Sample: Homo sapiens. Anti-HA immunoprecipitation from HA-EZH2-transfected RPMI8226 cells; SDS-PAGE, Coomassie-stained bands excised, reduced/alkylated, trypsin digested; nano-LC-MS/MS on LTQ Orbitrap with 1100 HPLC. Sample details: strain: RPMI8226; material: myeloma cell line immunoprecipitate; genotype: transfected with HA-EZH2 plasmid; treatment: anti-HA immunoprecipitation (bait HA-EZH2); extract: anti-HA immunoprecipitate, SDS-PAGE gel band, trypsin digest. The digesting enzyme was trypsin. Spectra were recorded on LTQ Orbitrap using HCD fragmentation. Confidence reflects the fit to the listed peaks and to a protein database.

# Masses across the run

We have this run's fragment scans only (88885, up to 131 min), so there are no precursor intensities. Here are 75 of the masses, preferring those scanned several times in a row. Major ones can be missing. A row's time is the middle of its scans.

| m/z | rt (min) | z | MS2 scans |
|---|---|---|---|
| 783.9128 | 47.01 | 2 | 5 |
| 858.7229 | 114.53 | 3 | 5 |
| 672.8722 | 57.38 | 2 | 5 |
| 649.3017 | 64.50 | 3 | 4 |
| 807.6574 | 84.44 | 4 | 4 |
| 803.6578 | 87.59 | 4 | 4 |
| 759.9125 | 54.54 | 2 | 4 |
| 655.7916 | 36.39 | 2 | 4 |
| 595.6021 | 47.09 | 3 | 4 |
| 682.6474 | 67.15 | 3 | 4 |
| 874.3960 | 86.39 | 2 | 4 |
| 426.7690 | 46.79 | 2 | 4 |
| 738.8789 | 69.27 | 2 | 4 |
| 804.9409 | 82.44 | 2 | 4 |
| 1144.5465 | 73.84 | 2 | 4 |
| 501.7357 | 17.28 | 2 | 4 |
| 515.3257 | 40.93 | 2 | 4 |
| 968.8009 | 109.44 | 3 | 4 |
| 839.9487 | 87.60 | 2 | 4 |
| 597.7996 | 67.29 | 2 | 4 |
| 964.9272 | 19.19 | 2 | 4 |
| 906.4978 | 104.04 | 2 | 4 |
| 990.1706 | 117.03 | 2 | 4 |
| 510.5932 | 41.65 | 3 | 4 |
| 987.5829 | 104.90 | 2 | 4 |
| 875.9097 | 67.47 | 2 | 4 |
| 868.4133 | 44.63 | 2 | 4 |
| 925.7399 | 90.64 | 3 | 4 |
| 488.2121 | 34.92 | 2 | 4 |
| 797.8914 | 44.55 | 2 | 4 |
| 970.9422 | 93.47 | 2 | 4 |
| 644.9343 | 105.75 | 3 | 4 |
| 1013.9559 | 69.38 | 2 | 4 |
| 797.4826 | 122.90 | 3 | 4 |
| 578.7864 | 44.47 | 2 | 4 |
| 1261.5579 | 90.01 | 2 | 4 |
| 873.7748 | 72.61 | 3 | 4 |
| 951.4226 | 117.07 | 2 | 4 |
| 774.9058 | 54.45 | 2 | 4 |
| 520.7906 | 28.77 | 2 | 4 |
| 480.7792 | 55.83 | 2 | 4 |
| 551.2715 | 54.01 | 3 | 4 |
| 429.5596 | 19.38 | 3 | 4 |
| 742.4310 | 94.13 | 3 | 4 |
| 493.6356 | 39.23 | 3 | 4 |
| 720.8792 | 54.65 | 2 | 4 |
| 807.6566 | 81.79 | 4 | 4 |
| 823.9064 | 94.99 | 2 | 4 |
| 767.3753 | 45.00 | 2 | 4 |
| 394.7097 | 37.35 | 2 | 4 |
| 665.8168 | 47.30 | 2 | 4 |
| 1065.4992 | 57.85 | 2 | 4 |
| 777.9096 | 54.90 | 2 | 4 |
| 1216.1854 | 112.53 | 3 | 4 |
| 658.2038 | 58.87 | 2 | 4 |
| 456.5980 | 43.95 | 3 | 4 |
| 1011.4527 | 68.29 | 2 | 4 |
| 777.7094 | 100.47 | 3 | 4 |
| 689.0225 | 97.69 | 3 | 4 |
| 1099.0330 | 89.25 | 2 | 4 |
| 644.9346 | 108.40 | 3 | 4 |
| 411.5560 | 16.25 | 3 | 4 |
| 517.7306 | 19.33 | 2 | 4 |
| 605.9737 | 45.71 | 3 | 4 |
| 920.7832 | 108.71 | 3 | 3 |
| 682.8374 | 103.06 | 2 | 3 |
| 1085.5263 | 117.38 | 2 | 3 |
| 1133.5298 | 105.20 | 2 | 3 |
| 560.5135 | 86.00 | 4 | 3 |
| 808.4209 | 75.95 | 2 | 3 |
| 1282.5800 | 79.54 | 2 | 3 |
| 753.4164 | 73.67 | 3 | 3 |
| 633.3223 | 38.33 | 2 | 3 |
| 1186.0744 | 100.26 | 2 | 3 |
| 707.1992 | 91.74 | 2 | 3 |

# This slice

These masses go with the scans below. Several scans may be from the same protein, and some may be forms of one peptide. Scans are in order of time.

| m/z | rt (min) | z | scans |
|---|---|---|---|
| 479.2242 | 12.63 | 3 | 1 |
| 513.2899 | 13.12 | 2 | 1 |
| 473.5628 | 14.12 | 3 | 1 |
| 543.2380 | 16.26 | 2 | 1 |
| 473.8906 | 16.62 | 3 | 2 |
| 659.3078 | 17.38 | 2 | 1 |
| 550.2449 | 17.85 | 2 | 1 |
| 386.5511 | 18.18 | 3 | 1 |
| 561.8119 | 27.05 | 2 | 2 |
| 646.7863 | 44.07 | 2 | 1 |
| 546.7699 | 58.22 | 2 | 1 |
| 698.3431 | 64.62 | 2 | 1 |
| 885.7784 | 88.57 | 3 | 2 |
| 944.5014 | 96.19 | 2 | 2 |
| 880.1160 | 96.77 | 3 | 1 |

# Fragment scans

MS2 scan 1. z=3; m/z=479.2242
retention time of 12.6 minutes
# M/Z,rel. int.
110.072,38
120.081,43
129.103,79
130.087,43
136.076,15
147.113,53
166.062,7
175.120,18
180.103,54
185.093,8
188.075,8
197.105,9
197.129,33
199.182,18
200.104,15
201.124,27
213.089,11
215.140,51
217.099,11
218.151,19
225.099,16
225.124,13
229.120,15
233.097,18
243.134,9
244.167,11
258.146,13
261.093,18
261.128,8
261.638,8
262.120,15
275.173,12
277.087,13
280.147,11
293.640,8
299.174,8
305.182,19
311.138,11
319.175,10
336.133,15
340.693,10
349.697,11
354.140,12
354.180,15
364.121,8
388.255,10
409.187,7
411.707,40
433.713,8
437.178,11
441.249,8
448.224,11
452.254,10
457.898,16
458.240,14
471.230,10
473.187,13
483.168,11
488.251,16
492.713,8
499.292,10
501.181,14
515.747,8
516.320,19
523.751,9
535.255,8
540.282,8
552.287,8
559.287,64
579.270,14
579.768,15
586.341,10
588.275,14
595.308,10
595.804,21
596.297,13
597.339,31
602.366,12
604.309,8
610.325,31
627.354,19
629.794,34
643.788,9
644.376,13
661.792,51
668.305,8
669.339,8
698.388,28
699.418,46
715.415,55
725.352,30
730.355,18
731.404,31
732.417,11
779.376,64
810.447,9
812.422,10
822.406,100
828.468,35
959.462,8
Assigned peaks: y1 +K (147.113); y2 +A (218.151); y3 +S (305.182); y4 +F (452.254); y6 +GT (610.325); y7 +N[Deamidated] (725.352); y8 +P (822.406); y8^2 (411.707); y9 +H (959.462); y10^2 +S (523.751); y11^2 +E (588.275); y12^2 +M[Oxidation] (661.792); b2 +IM[Oxidation] (261.128); b9^2 (492.713); y1-H2O (129.103); y1-NH3 (130.087); y2-NH3 (201.124); y9-H2O^2 (471.230); y11-H2O^2 (579.270); y12-CH4SO^2 (629.794); b2-CH4SO (197.129); M[Oxidation]ES internal (364.121); SHPN[Deamidated] internal (437.178); M[Oxidation]ESH internal (501.181); immonium H (110.072); immonium F (120.081); y11-H2O^2 isotope (579.768)
Candidate peptides:
1. IM[Oxidation]ESHPN[Deamidated]GTFSAK: near certain, 99%

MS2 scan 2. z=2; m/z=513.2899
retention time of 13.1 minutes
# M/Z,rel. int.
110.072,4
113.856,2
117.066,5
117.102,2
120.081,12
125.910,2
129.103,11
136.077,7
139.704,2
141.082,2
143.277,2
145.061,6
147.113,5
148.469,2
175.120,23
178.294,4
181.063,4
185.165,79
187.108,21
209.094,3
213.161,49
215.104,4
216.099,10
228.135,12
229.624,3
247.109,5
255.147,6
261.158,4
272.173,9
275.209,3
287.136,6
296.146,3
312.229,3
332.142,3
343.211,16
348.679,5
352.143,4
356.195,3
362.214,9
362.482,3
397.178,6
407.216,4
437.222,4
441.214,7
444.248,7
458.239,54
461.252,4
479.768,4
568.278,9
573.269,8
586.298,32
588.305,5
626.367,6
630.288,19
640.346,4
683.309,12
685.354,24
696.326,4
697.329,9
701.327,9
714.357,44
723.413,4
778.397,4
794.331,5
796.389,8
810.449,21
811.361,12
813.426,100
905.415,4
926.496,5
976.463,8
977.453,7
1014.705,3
Assigned peaks: y1 +R (175.120); y4 +PGE (458.239); y4^2 (229.624); y5 +Q (586.298); y6 +Q (714.357); y7 +V (813.426); y7^2 (407.216); b2 +VI (213.161); b3 +V (312.229); y2-NH3 (287.136); y4-NH3 (441.214); y6-NH3 (697.329); y6-H2O^2 (348.679); a2 (185.165); VQ internal (228.135); VQQ internal (356.195)
Candidate peptides:
1. VIVQQPGER: near certain, 99%
Protein: Unconventional myosin-Id (MYO1D, O94832)

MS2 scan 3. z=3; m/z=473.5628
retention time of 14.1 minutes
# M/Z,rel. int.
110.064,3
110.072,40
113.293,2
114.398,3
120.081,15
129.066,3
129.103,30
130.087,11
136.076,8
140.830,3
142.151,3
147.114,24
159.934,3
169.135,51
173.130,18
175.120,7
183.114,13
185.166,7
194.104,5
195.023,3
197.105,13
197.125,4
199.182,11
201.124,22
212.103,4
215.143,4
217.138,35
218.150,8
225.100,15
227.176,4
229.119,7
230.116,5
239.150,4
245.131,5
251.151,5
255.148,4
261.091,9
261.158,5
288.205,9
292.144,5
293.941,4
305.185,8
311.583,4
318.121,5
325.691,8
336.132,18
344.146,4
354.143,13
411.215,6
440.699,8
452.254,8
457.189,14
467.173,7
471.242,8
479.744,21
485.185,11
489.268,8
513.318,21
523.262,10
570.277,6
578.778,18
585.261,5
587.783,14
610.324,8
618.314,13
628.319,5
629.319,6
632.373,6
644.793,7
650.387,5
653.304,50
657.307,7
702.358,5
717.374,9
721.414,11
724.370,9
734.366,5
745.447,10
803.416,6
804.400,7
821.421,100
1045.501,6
Relative to scan 1, the neutral mass is about 16.98 Da lighter. Recurring here: scan 1's y1, y2, y3, y4 and y6. Shifted by that mass, divided by the ion's charge: that scan's y12^2 to 653.304.
Assigned peaks: y1 +K (147.114); y2 +A (218.150); y3 +S (305.185); y4 +F (452.254); y6 +GT (610.324); y7 +N (724.370); y8 +P (821.421); y8^2 (411.215); y9^2 +H (479.744); y10^2 +S (523.262); y11^2 +E (587.783); y12^2 +M (653.304); b2 +IM (245.131); y1-H2O (129.103); y1-NH3 (130.087); y2-NH3 (201.124); y8-H2O (803.416); y8-NH3 (804.400); y11-H2O^2 (578.778); y12-NH3^2 (644.793); a2 (217.138); SH-CO internal (197.105); PN internal (212.103); SH internal (225.100); ME internal (261.091); ESH-H2O internal (336.132); ESH internal (354.143); MESH internal (485.185); immonium H (110.072); immonium F (120.081)
Candidate peptides:
1. IMESHPNGTFSAK: near certain, 99%

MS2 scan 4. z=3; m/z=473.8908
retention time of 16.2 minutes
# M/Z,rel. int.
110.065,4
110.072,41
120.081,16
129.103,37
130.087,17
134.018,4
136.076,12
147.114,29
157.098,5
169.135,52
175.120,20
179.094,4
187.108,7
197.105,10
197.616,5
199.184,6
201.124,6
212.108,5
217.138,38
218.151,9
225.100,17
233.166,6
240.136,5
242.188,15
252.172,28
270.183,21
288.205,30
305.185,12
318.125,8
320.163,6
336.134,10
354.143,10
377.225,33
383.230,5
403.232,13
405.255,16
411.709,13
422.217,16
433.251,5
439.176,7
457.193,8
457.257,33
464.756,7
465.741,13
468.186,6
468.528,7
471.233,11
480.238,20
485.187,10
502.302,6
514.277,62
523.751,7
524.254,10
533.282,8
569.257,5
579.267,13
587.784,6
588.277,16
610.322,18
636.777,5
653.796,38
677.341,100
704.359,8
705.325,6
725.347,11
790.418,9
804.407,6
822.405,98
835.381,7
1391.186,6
Relative to scan 3, this peptide measures about 0.98 Da heavier. The peaks in common include that scan's y1, y2, y3 and y6. Moved by the same mass, divided by the ion's charge: that scan's y7 to 725.347, y8 to 822.405, y8^2 to 411.709, y9^2 to 480.238, y10^2 to 523.751.
Assigned peaks: y1 +K (147.114); y2 +A (218.151); y3 +S (305.185); y6 +GTF (610.322); y7 +N[Deamidated] (725.347); y8 +P (822.405); y8^2 (411.709); y9^2 +H (480.238); y10^2 +S (523.751); y11^2 +E (588.277); y12^2 +M (653.796); y1-H2O (129.103); y1-NH3 (130.087); y2-NH3 (201.124); y8-H2O (804.407); y9-H2O^2 (471.233); y11-H2O^2 (579.267); a2 (217.138); ESH-H2O internal (336.134); ESH internal (354.143); MESH internal (485.187); immonium H (110.072); immonium F (120.081)
Candidate peptides:
1. IMESHPN[Deamidated]GTFSAK: near certain, 99%

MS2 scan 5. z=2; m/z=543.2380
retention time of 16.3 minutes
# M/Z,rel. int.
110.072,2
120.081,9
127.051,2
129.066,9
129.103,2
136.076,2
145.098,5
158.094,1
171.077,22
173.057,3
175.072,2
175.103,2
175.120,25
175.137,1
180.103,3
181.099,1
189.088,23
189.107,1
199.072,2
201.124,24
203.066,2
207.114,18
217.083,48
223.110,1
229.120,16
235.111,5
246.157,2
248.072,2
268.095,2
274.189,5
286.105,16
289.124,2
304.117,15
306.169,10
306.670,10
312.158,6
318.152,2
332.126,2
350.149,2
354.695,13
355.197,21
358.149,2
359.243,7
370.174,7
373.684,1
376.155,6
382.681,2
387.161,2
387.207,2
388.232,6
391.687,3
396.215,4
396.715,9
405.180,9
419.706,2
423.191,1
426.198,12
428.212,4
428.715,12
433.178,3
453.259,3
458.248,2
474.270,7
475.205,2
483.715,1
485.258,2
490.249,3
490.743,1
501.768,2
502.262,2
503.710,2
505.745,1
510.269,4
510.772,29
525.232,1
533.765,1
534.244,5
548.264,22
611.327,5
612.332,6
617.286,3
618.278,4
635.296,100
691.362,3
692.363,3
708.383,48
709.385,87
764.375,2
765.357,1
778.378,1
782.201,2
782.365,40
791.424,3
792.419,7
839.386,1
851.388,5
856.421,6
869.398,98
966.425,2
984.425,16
Assigned peaks: y1 +R (175.120); y2 +V (274.189); y3 +N (388.232); y4 +C[Carbamidomethyl] (548.264); y5 +S (635.296); y5^2 (318.152); y6 +F (782.365); y6^2 (391.687); y7 +S (869.398); y8 +D (984.425); b2 +TD (217.083); b3 +S (304.117); y1-NH3 (158.094); y5-H2O (617.286); y6-H2O^2 (382.681); y7-H2O (851.388); y7-H2O^2 (426.198); y8-H2O^2 (483.715); b2-H2O (199.072); b3-H2O (286.105); b4-H2O (433.178); a2 (189.088); DS-CO internal (175.072); DS internal (203.066); SF-CO internal (207.114); SF internal (235.111); SC[Carbamidomethyl] internal (248.072); immonium F (120.081)
Candidate peptides:
1. TDSFSC[Carbamidomethyl]NVR: near certain, 99%

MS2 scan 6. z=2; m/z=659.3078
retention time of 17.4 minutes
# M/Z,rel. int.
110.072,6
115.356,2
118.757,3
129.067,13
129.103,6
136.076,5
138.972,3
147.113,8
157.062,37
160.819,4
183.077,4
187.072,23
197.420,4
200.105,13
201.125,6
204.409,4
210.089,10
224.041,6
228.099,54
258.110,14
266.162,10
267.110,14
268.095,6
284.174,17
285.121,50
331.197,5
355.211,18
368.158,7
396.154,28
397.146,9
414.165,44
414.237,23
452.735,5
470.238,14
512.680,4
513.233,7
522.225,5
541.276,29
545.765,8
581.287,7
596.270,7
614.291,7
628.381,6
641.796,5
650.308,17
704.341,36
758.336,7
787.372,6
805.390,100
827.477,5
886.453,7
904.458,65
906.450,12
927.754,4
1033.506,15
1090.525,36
Assigned peaks: y1 +K (147.113); y2 +H (284.174); y3 +A (355.211); y4 +D (470.238); y5 +A (541.276); y6 +Y (704.341); y7 +T (805.390); y8 +V (904.458); y8^2 (452.735); y9 +E (1033.506); y10 +G (1090.525); y10^2 (545.765); y11^2 +A (581.287); b1 +[Formyl]-Q (157.062); b2 +A (228.099); b3 +G (285.121); b4 +E (414.165); b5 +V (513.233); y1-H2O (129.103); y2-H2O (266.162); y7-H2O (787.372); y8-H2O (886.453); b2-H2O (210.089); b3-H2O (267.110); b3-NH3 (268.095); b4-H2O (396.154); b6-H2O (596.270); a1 (129.067); a2 (200.105); prec-H2O^2 (650.308); GE internal (187.072); VT internal (201.125); AGE internal (258.110); immonium H (110.072); immonium Y (136.076)
Candidate peptides:
1. [Formyl]-QAGEVTYADAHK: very likely, 90%
Protein: Serine/arginine-rich splicing factor 6 (SRSF6, Q13247) (or a close relative)

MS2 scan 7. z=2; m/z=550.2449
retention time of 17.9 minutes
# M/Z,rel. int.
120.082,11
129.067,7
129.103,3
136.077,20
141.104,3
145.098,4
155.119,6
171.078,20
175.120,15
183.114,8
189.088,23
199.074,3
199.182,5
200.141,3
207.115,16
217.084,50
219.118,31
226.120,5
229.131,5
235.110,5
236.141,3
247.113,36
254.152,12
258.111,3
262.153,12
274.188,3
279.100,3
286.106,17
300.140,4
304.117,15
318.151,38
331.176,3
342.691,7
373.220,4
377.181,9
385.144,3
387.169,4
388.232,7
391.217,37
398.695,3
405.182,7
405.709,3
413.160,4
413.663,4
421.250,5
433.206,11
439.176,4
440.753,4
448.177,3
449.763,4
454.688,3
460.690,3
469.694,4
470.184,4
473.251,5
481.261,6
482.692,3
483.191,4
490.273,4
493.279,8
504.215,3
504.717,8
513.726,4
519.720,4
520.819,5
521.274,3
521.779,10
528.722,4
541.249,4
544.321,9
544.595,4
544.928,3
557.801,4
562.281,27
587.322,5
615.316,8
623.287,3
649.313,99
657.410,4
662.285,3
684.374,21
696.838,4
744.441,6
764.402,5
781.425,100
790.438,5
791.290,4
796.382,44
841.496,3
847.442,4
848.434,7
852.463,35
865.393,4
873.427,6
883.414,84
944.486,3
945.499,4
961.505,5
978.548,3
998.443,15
Compared with scan 5, the neutral mass is about 14.01 Da heavier. The peaks in common include that scan's b2, b3, y1, y2 and y3. Shifted by that mass, divided by the ion's charge: that scan's y4 to 562.281, y5 to 649.313, y6 to 796.382, y6^2 to 398.695, y7 to 883.414.
Assigned peaks: y1 +R (175.120); y2 +V (274.188); y3 +N (388.232); y4 +C[Propionamide] (562.281); y5 +S (649.313); y6 +F (796.382); y6^2 (398.695); y7 +S (883.414); y8 +D (998.443); b2 +TD (217.084); b3 +S (304.117); y7-H2O^2 (433.206); b2-H2O (199.074); b3-H2O (286.106); a2 (189.088); prec-H2O^2 (541.249); immonium F (120.082)
Candidate peptides:
1. TDSFSC[Propionamide]NVR: very likely, 90%

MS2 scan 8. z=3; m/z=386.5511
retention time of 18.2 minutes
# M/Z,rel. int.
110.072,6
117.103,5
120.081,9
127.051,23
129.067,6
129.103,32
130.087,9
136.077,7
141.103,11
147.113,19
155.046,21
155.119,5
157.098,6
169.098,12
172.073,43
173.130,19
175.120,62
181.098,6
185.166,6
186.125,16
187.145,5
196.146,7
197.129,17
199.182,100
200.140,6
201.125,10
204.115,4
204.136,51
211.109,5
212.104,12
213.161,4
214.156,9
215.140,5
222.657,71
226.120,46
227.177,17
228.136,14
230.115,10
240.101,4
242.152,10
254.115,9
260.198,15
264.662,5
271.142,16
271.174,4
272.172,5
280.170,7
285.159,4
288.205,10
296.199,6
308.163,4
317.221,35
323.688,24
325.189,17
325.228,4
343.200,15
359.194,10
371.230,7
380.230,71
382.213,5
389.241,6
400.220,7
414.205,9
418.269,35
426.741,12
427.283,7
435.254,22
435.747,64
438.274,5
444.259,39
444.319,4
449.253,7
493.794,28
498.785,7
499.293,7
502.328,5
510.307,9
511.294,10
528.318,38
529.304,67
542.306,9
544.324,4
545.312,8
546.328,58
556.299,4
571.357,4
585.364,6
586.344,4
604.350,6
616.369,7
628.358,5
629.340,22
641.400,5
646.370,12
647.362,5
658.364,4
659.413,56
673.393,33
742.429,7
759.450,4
Assigned peaks: y1 +R (175.120); y3^2 +LR (222.657); y4^2 +D (280.170); y5 +S (646.370); y5^2 (323.688); y6 +I (759.450); y6^2 (380.230); y7^2 +Q (444.259); y8^2 +V (493.794); b2 +GN (172.073); b3 +V (271.142); y3-NH3 (427.283); y4-NH3 (542.306); y5-H2O (628.358); y5-NH3 (629.340); y6-NH3 (742.429); y7-H2O^2 (435.254); y7-NH3^2 (435.747); b2-NH3 (155.046); b3-NH3 (254.115)
Candidate peptides:
1. GNVQISDLRR: near certain, 99%
Protein: Tubulin epsilon chain (TUBE1, Q9UJT0)
Probably co-isolated: VGNIEIK (2+), giving y1 (147.113); b2 (157.098); y2 (260.198); y3 (389.241); y4 (502.328); y5 (616.369); y6 (673.393)

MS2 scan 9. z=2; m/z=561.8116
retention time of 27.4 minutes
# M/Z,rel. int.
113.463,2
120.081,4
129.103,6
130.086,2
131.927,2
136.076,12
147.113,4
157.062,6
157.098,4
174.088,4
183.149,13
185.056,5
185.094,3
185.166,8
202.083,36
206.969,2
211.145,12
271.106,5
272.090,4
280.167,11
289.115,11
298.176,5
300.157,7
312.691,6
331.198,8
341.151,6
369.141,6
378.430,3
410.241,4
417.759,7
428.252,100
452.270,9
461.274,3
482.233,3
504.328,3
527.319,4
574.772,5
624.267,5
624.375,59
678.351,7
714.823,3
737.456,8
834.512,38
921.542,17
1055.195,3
Assigned peaks: y1 +K (147.113); y3 +PS (331.198); y4 +P (428.252); y5 +V (527.319); y6 +P (624.375); y6^2 (312.691); y7 +L (737.456); y8 +P (834.512); y8^2 (417.759); y9 +S (921.542); y9^2 (461.274); b2 +SN (202.083); b3 +S (289.115); y1-H2O (129.103); y1-NH3 (130.086); y4-H2O (410.241); y9-H2O^2 (452.270); b2-NH3 (185.056); b3-H2O (271.106); b3-NH3 (272.090); b4-NH3 (369.141); b7-NH3 (678.351); a2 (174.088); SP-CO internal (157.098); PL-CO internal (183.149); SP internal (185.094); PL internal (211.145); SPL-H2O internal (280.167); SPL internal (298.176)
Candidate peptides:
1. SNSPLPVPPSK: near certain, 99%
Protein: Serine/arginine-rich splicing factor 6 (SRSF6, Q13247)

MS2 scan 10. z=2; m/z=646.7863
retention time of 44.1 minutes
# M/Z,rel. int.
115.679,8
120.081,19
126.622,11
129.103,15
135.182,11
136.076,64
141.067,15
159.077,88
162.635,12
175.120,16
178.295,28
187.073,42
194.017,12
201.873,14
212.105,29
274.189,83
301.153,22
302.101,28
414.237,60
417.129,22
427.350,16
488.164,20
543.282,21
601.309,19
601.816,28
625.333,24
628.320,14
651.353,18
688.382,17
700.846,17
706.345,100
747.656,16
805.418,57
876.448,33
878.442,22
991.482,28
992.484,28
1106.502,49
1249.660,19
Assigned peaks: y3 +N[Ammonia-loss]GK (301.153); y4 +L (414.237); y5 +E (543.282); y6 +Y (706.345); y7 +V (805.418); y8 +A (876.448); y9 +D (991.482); y10 +D (1106.502); b2 +DA (187.073); b3 +D (302.101); b4 +D (417.129); b5 +A (488.164); y1-H2O (129.103); a2 (159.077); immonium Y (136.076); y9 isotope (992.484)
Candidate peptides:
1. DADDAVYELN[Ammonia-loss]GK: likely, 75%
2. something unlisted: long shot, 25%
Protein: Serine/arginine-rich splicing factor 6 (SRSF6, Q13247) (or a close relative), if the peptide is right

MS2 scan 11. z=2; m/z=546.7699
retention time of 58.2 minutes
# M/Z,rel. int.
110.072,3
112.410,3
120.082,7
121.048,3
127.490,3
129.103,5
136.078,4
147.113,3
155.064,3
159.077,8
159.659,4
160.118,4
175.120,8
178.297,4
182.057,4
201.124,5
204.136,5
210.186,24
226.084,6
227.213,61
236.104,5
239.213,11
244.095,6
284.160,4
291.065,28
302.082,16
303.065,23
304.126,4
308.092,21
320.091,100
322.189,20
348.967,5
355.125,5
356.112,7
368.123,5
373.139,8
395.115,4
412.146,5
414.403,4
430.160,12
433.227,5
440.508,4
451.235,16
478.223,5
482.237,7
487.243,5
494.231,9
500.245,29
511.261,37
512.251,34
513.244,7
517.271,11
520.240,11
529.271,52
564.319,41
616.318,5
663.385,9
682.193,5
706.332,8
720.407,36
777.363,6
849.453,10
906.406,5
Assigned peaks: y1 +R (175.120); y2 +F (322.189); y3 +E (451.235); y4 +I (564.319); y5 +V (663.385); y6 +G (720.407); y7 +E (849.453); b2 +[Formyl]-TN (244.095); b3 +E (373.139); b4 +G (430.160); y3-H2O (433.227); b2-H2O (226.084); b3-H2O (355.125); b3-NH3 (356.112); b4-H2O (412.146); immonium F (120.082)
Candidate peptides:
1. [Formyl]-TNEGVIEFR: very likely, 85%
2. something unlisted: long shot, 15%
Protein: Serine/arginine-rich splicing factor 6 (SRSF6, Q13247)

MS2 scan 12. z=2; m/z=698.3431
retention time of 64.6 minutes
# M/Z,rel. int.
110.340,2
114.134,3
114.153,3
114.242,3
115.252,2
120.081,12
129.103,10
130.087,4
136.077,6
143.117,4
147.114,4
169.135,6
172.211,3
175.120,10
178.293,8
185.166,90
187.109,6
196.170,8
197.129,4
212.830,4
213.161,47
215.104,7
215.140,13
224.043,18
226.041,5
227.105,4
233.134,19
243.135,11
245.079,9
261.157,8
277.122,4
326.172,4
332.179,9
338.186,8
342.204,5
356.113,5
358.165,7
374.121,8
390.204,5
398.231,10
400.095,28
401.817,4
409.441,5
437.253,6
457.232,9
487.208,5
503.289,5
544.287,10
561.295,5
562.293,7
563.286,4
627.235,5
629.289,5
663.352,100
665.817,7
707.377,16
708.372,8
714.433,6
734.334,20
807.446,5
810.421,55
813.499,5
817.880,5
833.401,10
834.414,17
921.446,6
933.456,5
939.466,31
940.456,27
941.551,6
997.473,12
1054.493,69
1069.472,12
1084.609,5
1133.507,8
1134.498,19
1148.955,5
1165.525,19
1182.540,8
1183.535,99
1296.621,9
Assigned peaks: y1 +R (175.120); y2 +Y (338.186); y3 +V (437.253); y5 +PE (663.352); y5^2 (332.179); y6 +F (810.421); y7 +E (939.466); y8 +D (1054.493); y9 +E (1183.535); y10 +L (1296.621); b2 +VL (213.161); b3 +E (342.204); b4 +D (457.232); y7-H2O (921.446); y9-H2O (1165.525); a2 (185.166); LE-CO internal (215.140); PE internal (227.105); LE internal (243.135); ED internal (245.079); EF internal (277.122); PEV internal (326.172); EDE-H2O internal (356.113); LED internal (358.165); EDE internal (374.121); LEDE internal (487.208); immonium F (120.081); immonium Y (136.077)
Candidate peptides:
1. VLEDEFPEVYR: near certain, 99%
Protein: Tubulin epsilon chain (TUBE1, Q9UJT0)

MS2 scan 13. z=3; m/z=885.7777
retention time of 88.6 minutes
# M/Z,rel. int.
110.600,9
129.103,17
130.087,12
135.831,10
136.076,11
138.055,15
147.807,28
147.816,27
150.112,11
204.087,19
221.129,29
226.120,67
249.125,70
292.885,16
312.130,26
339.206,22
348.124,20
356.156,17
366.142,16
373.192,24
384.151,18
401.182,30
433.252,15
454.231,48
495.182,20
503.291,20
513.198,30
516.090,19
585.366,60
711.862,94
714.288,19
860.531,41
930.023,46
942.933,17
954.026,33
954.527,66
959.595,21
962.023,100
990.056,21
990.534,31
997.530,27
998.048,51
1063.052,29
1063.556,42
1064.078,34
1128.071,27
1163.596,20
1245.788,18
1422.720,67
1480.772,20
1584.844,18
Assigned peaks: y5 (585.366); y7 +FK (860.531); y8 +V (959.595); y13 (1584.844); y16^2 +PQI (962.023); y17^2 +A (997.530); y18^2 +M (1063.052); b5 (401.182); y1-H2O (129.103); y1-NH3 (130.087); y16-CH4SO^2 (930.023); b4-H2O (312.130); b5-NH3 (384.151); b6-NH3 (513.198); b8-H2O (714.288); PQI internal (339.206); PQID internal (454.231); immonium Y (136.076); y18^2 isotope (1063.556)
Candidate peptides:
1. GGTNAEMAPQIDYTVM[Oxidation]VFKPIVEK isolated at M+1: very likely, 85%
2. something unlisted: long shot, 15%
Protein: RNA 3'-terminal phosphate cyclase (RTCA, O00442)

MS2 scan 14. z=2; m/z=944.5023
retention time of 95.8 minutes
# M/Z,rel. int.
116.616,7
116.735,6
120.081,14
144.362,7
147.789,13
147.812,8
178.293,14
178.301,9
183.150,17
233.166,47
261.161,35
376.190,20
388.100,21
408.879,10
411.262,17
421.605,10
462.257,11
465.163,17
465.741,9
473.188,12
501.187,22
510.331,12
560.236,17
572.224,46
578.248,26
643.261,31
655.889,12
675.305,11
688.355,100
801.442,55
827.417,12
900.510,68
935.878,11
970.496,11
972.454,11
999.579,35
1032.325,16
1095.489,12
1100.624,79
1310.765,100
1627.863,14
Assigned peaks: y8 (900.510); y9 +V (999.579); y10 +T (1100.624); y12 +PI (1310.765); y12^2 (655.889); y15 +DSD (1627.863); b2 +LF (261.161); b3 +D (376.190); b5 +SD (578.248); b6 +P (675.305); b5-H2O (560.236); b9-H2O (970.496); a2 (233.166); PITV internal (411.262); FDSD internal (465.163); immonium F (120.081)
Candidate peptides:
1. LFDSDPITVTVPVE[Methyl]VSR: long shot, 35%
2. something unlisted: likely, 65%
Protein: Clusterin (CLU, P10909), if the peptide is right

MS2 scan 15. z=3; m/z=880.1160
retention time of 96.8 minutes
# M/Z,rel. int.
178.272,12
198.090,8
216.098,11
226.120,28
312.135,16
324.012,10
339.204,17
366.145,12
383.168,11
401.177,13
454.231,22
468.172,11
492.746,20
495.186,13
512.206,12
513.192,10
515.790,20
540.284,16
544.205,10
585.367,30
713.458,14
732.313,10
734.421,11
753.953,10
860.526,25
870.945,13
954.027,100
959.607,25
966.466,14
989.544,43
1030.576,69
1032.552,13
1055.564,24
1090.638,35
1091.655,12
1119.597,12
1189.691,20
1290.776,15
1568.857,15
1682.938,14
Assigned peaks: y5 (585.367); y6 +K (713.458); y7 +F (860.526); y8 +V (959.607); y9 +M (1090.638); y10 +V (1189.691); y13 +DYT (1568.857); y16^2 +PQI (954.027); y17^2 +A (989.544); y19^2 +EM (1119.597); b3 +GGT (216.098); b5 +NA (401.177); b3-H2O (198.090); b4-H2O (312.135); b5-H2O (383.168); b6-H2O (512.206); b6-NH3 (513.192); PQ internal (226.120); PQI internal (339.204); PQID internal (454.231)
Candidate peptides:
1. GGTNAEMAPQIDYTVMVFKPIVEK: very likely, 90%
Protein: RNA 3'-terminal phosphate cyclase (RTCA, O00442)

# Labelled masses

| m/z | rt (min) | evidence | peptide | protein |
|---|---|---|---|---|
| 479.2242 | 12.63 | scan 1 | IM[Oxidation]ESHPN[Deamidated]GTFSAK | - |
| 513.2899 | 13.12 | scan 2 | VIVQQPGER | MYO1D |
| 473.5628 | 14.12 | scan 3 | IMESHPNGTFSAK | - |
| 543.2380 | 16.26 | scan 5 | TDSFSC[Carbamidomethyl]NVR | - |
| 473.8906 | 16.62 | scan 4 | IMESHPN[Deamidated]GTFSAK | - |
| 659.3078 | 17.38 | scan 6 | [Formyl]-QAGEVTYADAHK | SRSF6 (or a close relative) |
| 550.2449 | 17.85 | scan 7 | TDSFSC[Propionamide]NVR | - |
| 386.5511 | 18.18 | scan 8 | GNVQISDLRR | TUBE1 |
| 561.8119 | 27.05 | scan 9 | SNSPLPVPPSK | SRSF6 |
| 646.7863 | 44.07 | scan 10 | DADDAVYELN[Ammonia-loss]GK (uncertain) | SRSF6 (or a close relative), if the peptide is right |
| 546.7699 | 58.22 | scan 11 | [Formyl]-TNEGVIEFR | SRSF6 |
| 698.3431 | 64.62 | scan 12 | VLEDEFPEVYR | TUBE1 |
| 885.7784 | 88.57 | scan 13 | GGTNAEMAPQIDYTVM[Oxidation]VFKPIVEK isolated at M+1 | RTCA |
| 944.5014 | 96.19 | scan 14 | LFDSDPITVTVPVE[Methyl]VSR (only a guess) | CLU, if the peptide is right |
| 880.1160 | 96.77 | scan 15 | GGTNAEMAPQIDYTVMVFKPIVEK | RTCA |

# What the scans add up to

- Scans 6, 9 and 11: 3 peptides of Serine/arginine-rich splicing factor 6 (SRSF6, Q13247). These scans cover residues 132-143, 146-154 and 301-311 of its 344 residues. 1 of the peptides could also come from a close relative. Scan 10 may belong here too.
- Scans 8 and 12: 2 peptides of Tubulin epsilon chain (TUBE1, Q9UJT0). These scans cover residues 162-172 and 352-361 of its 475 residues.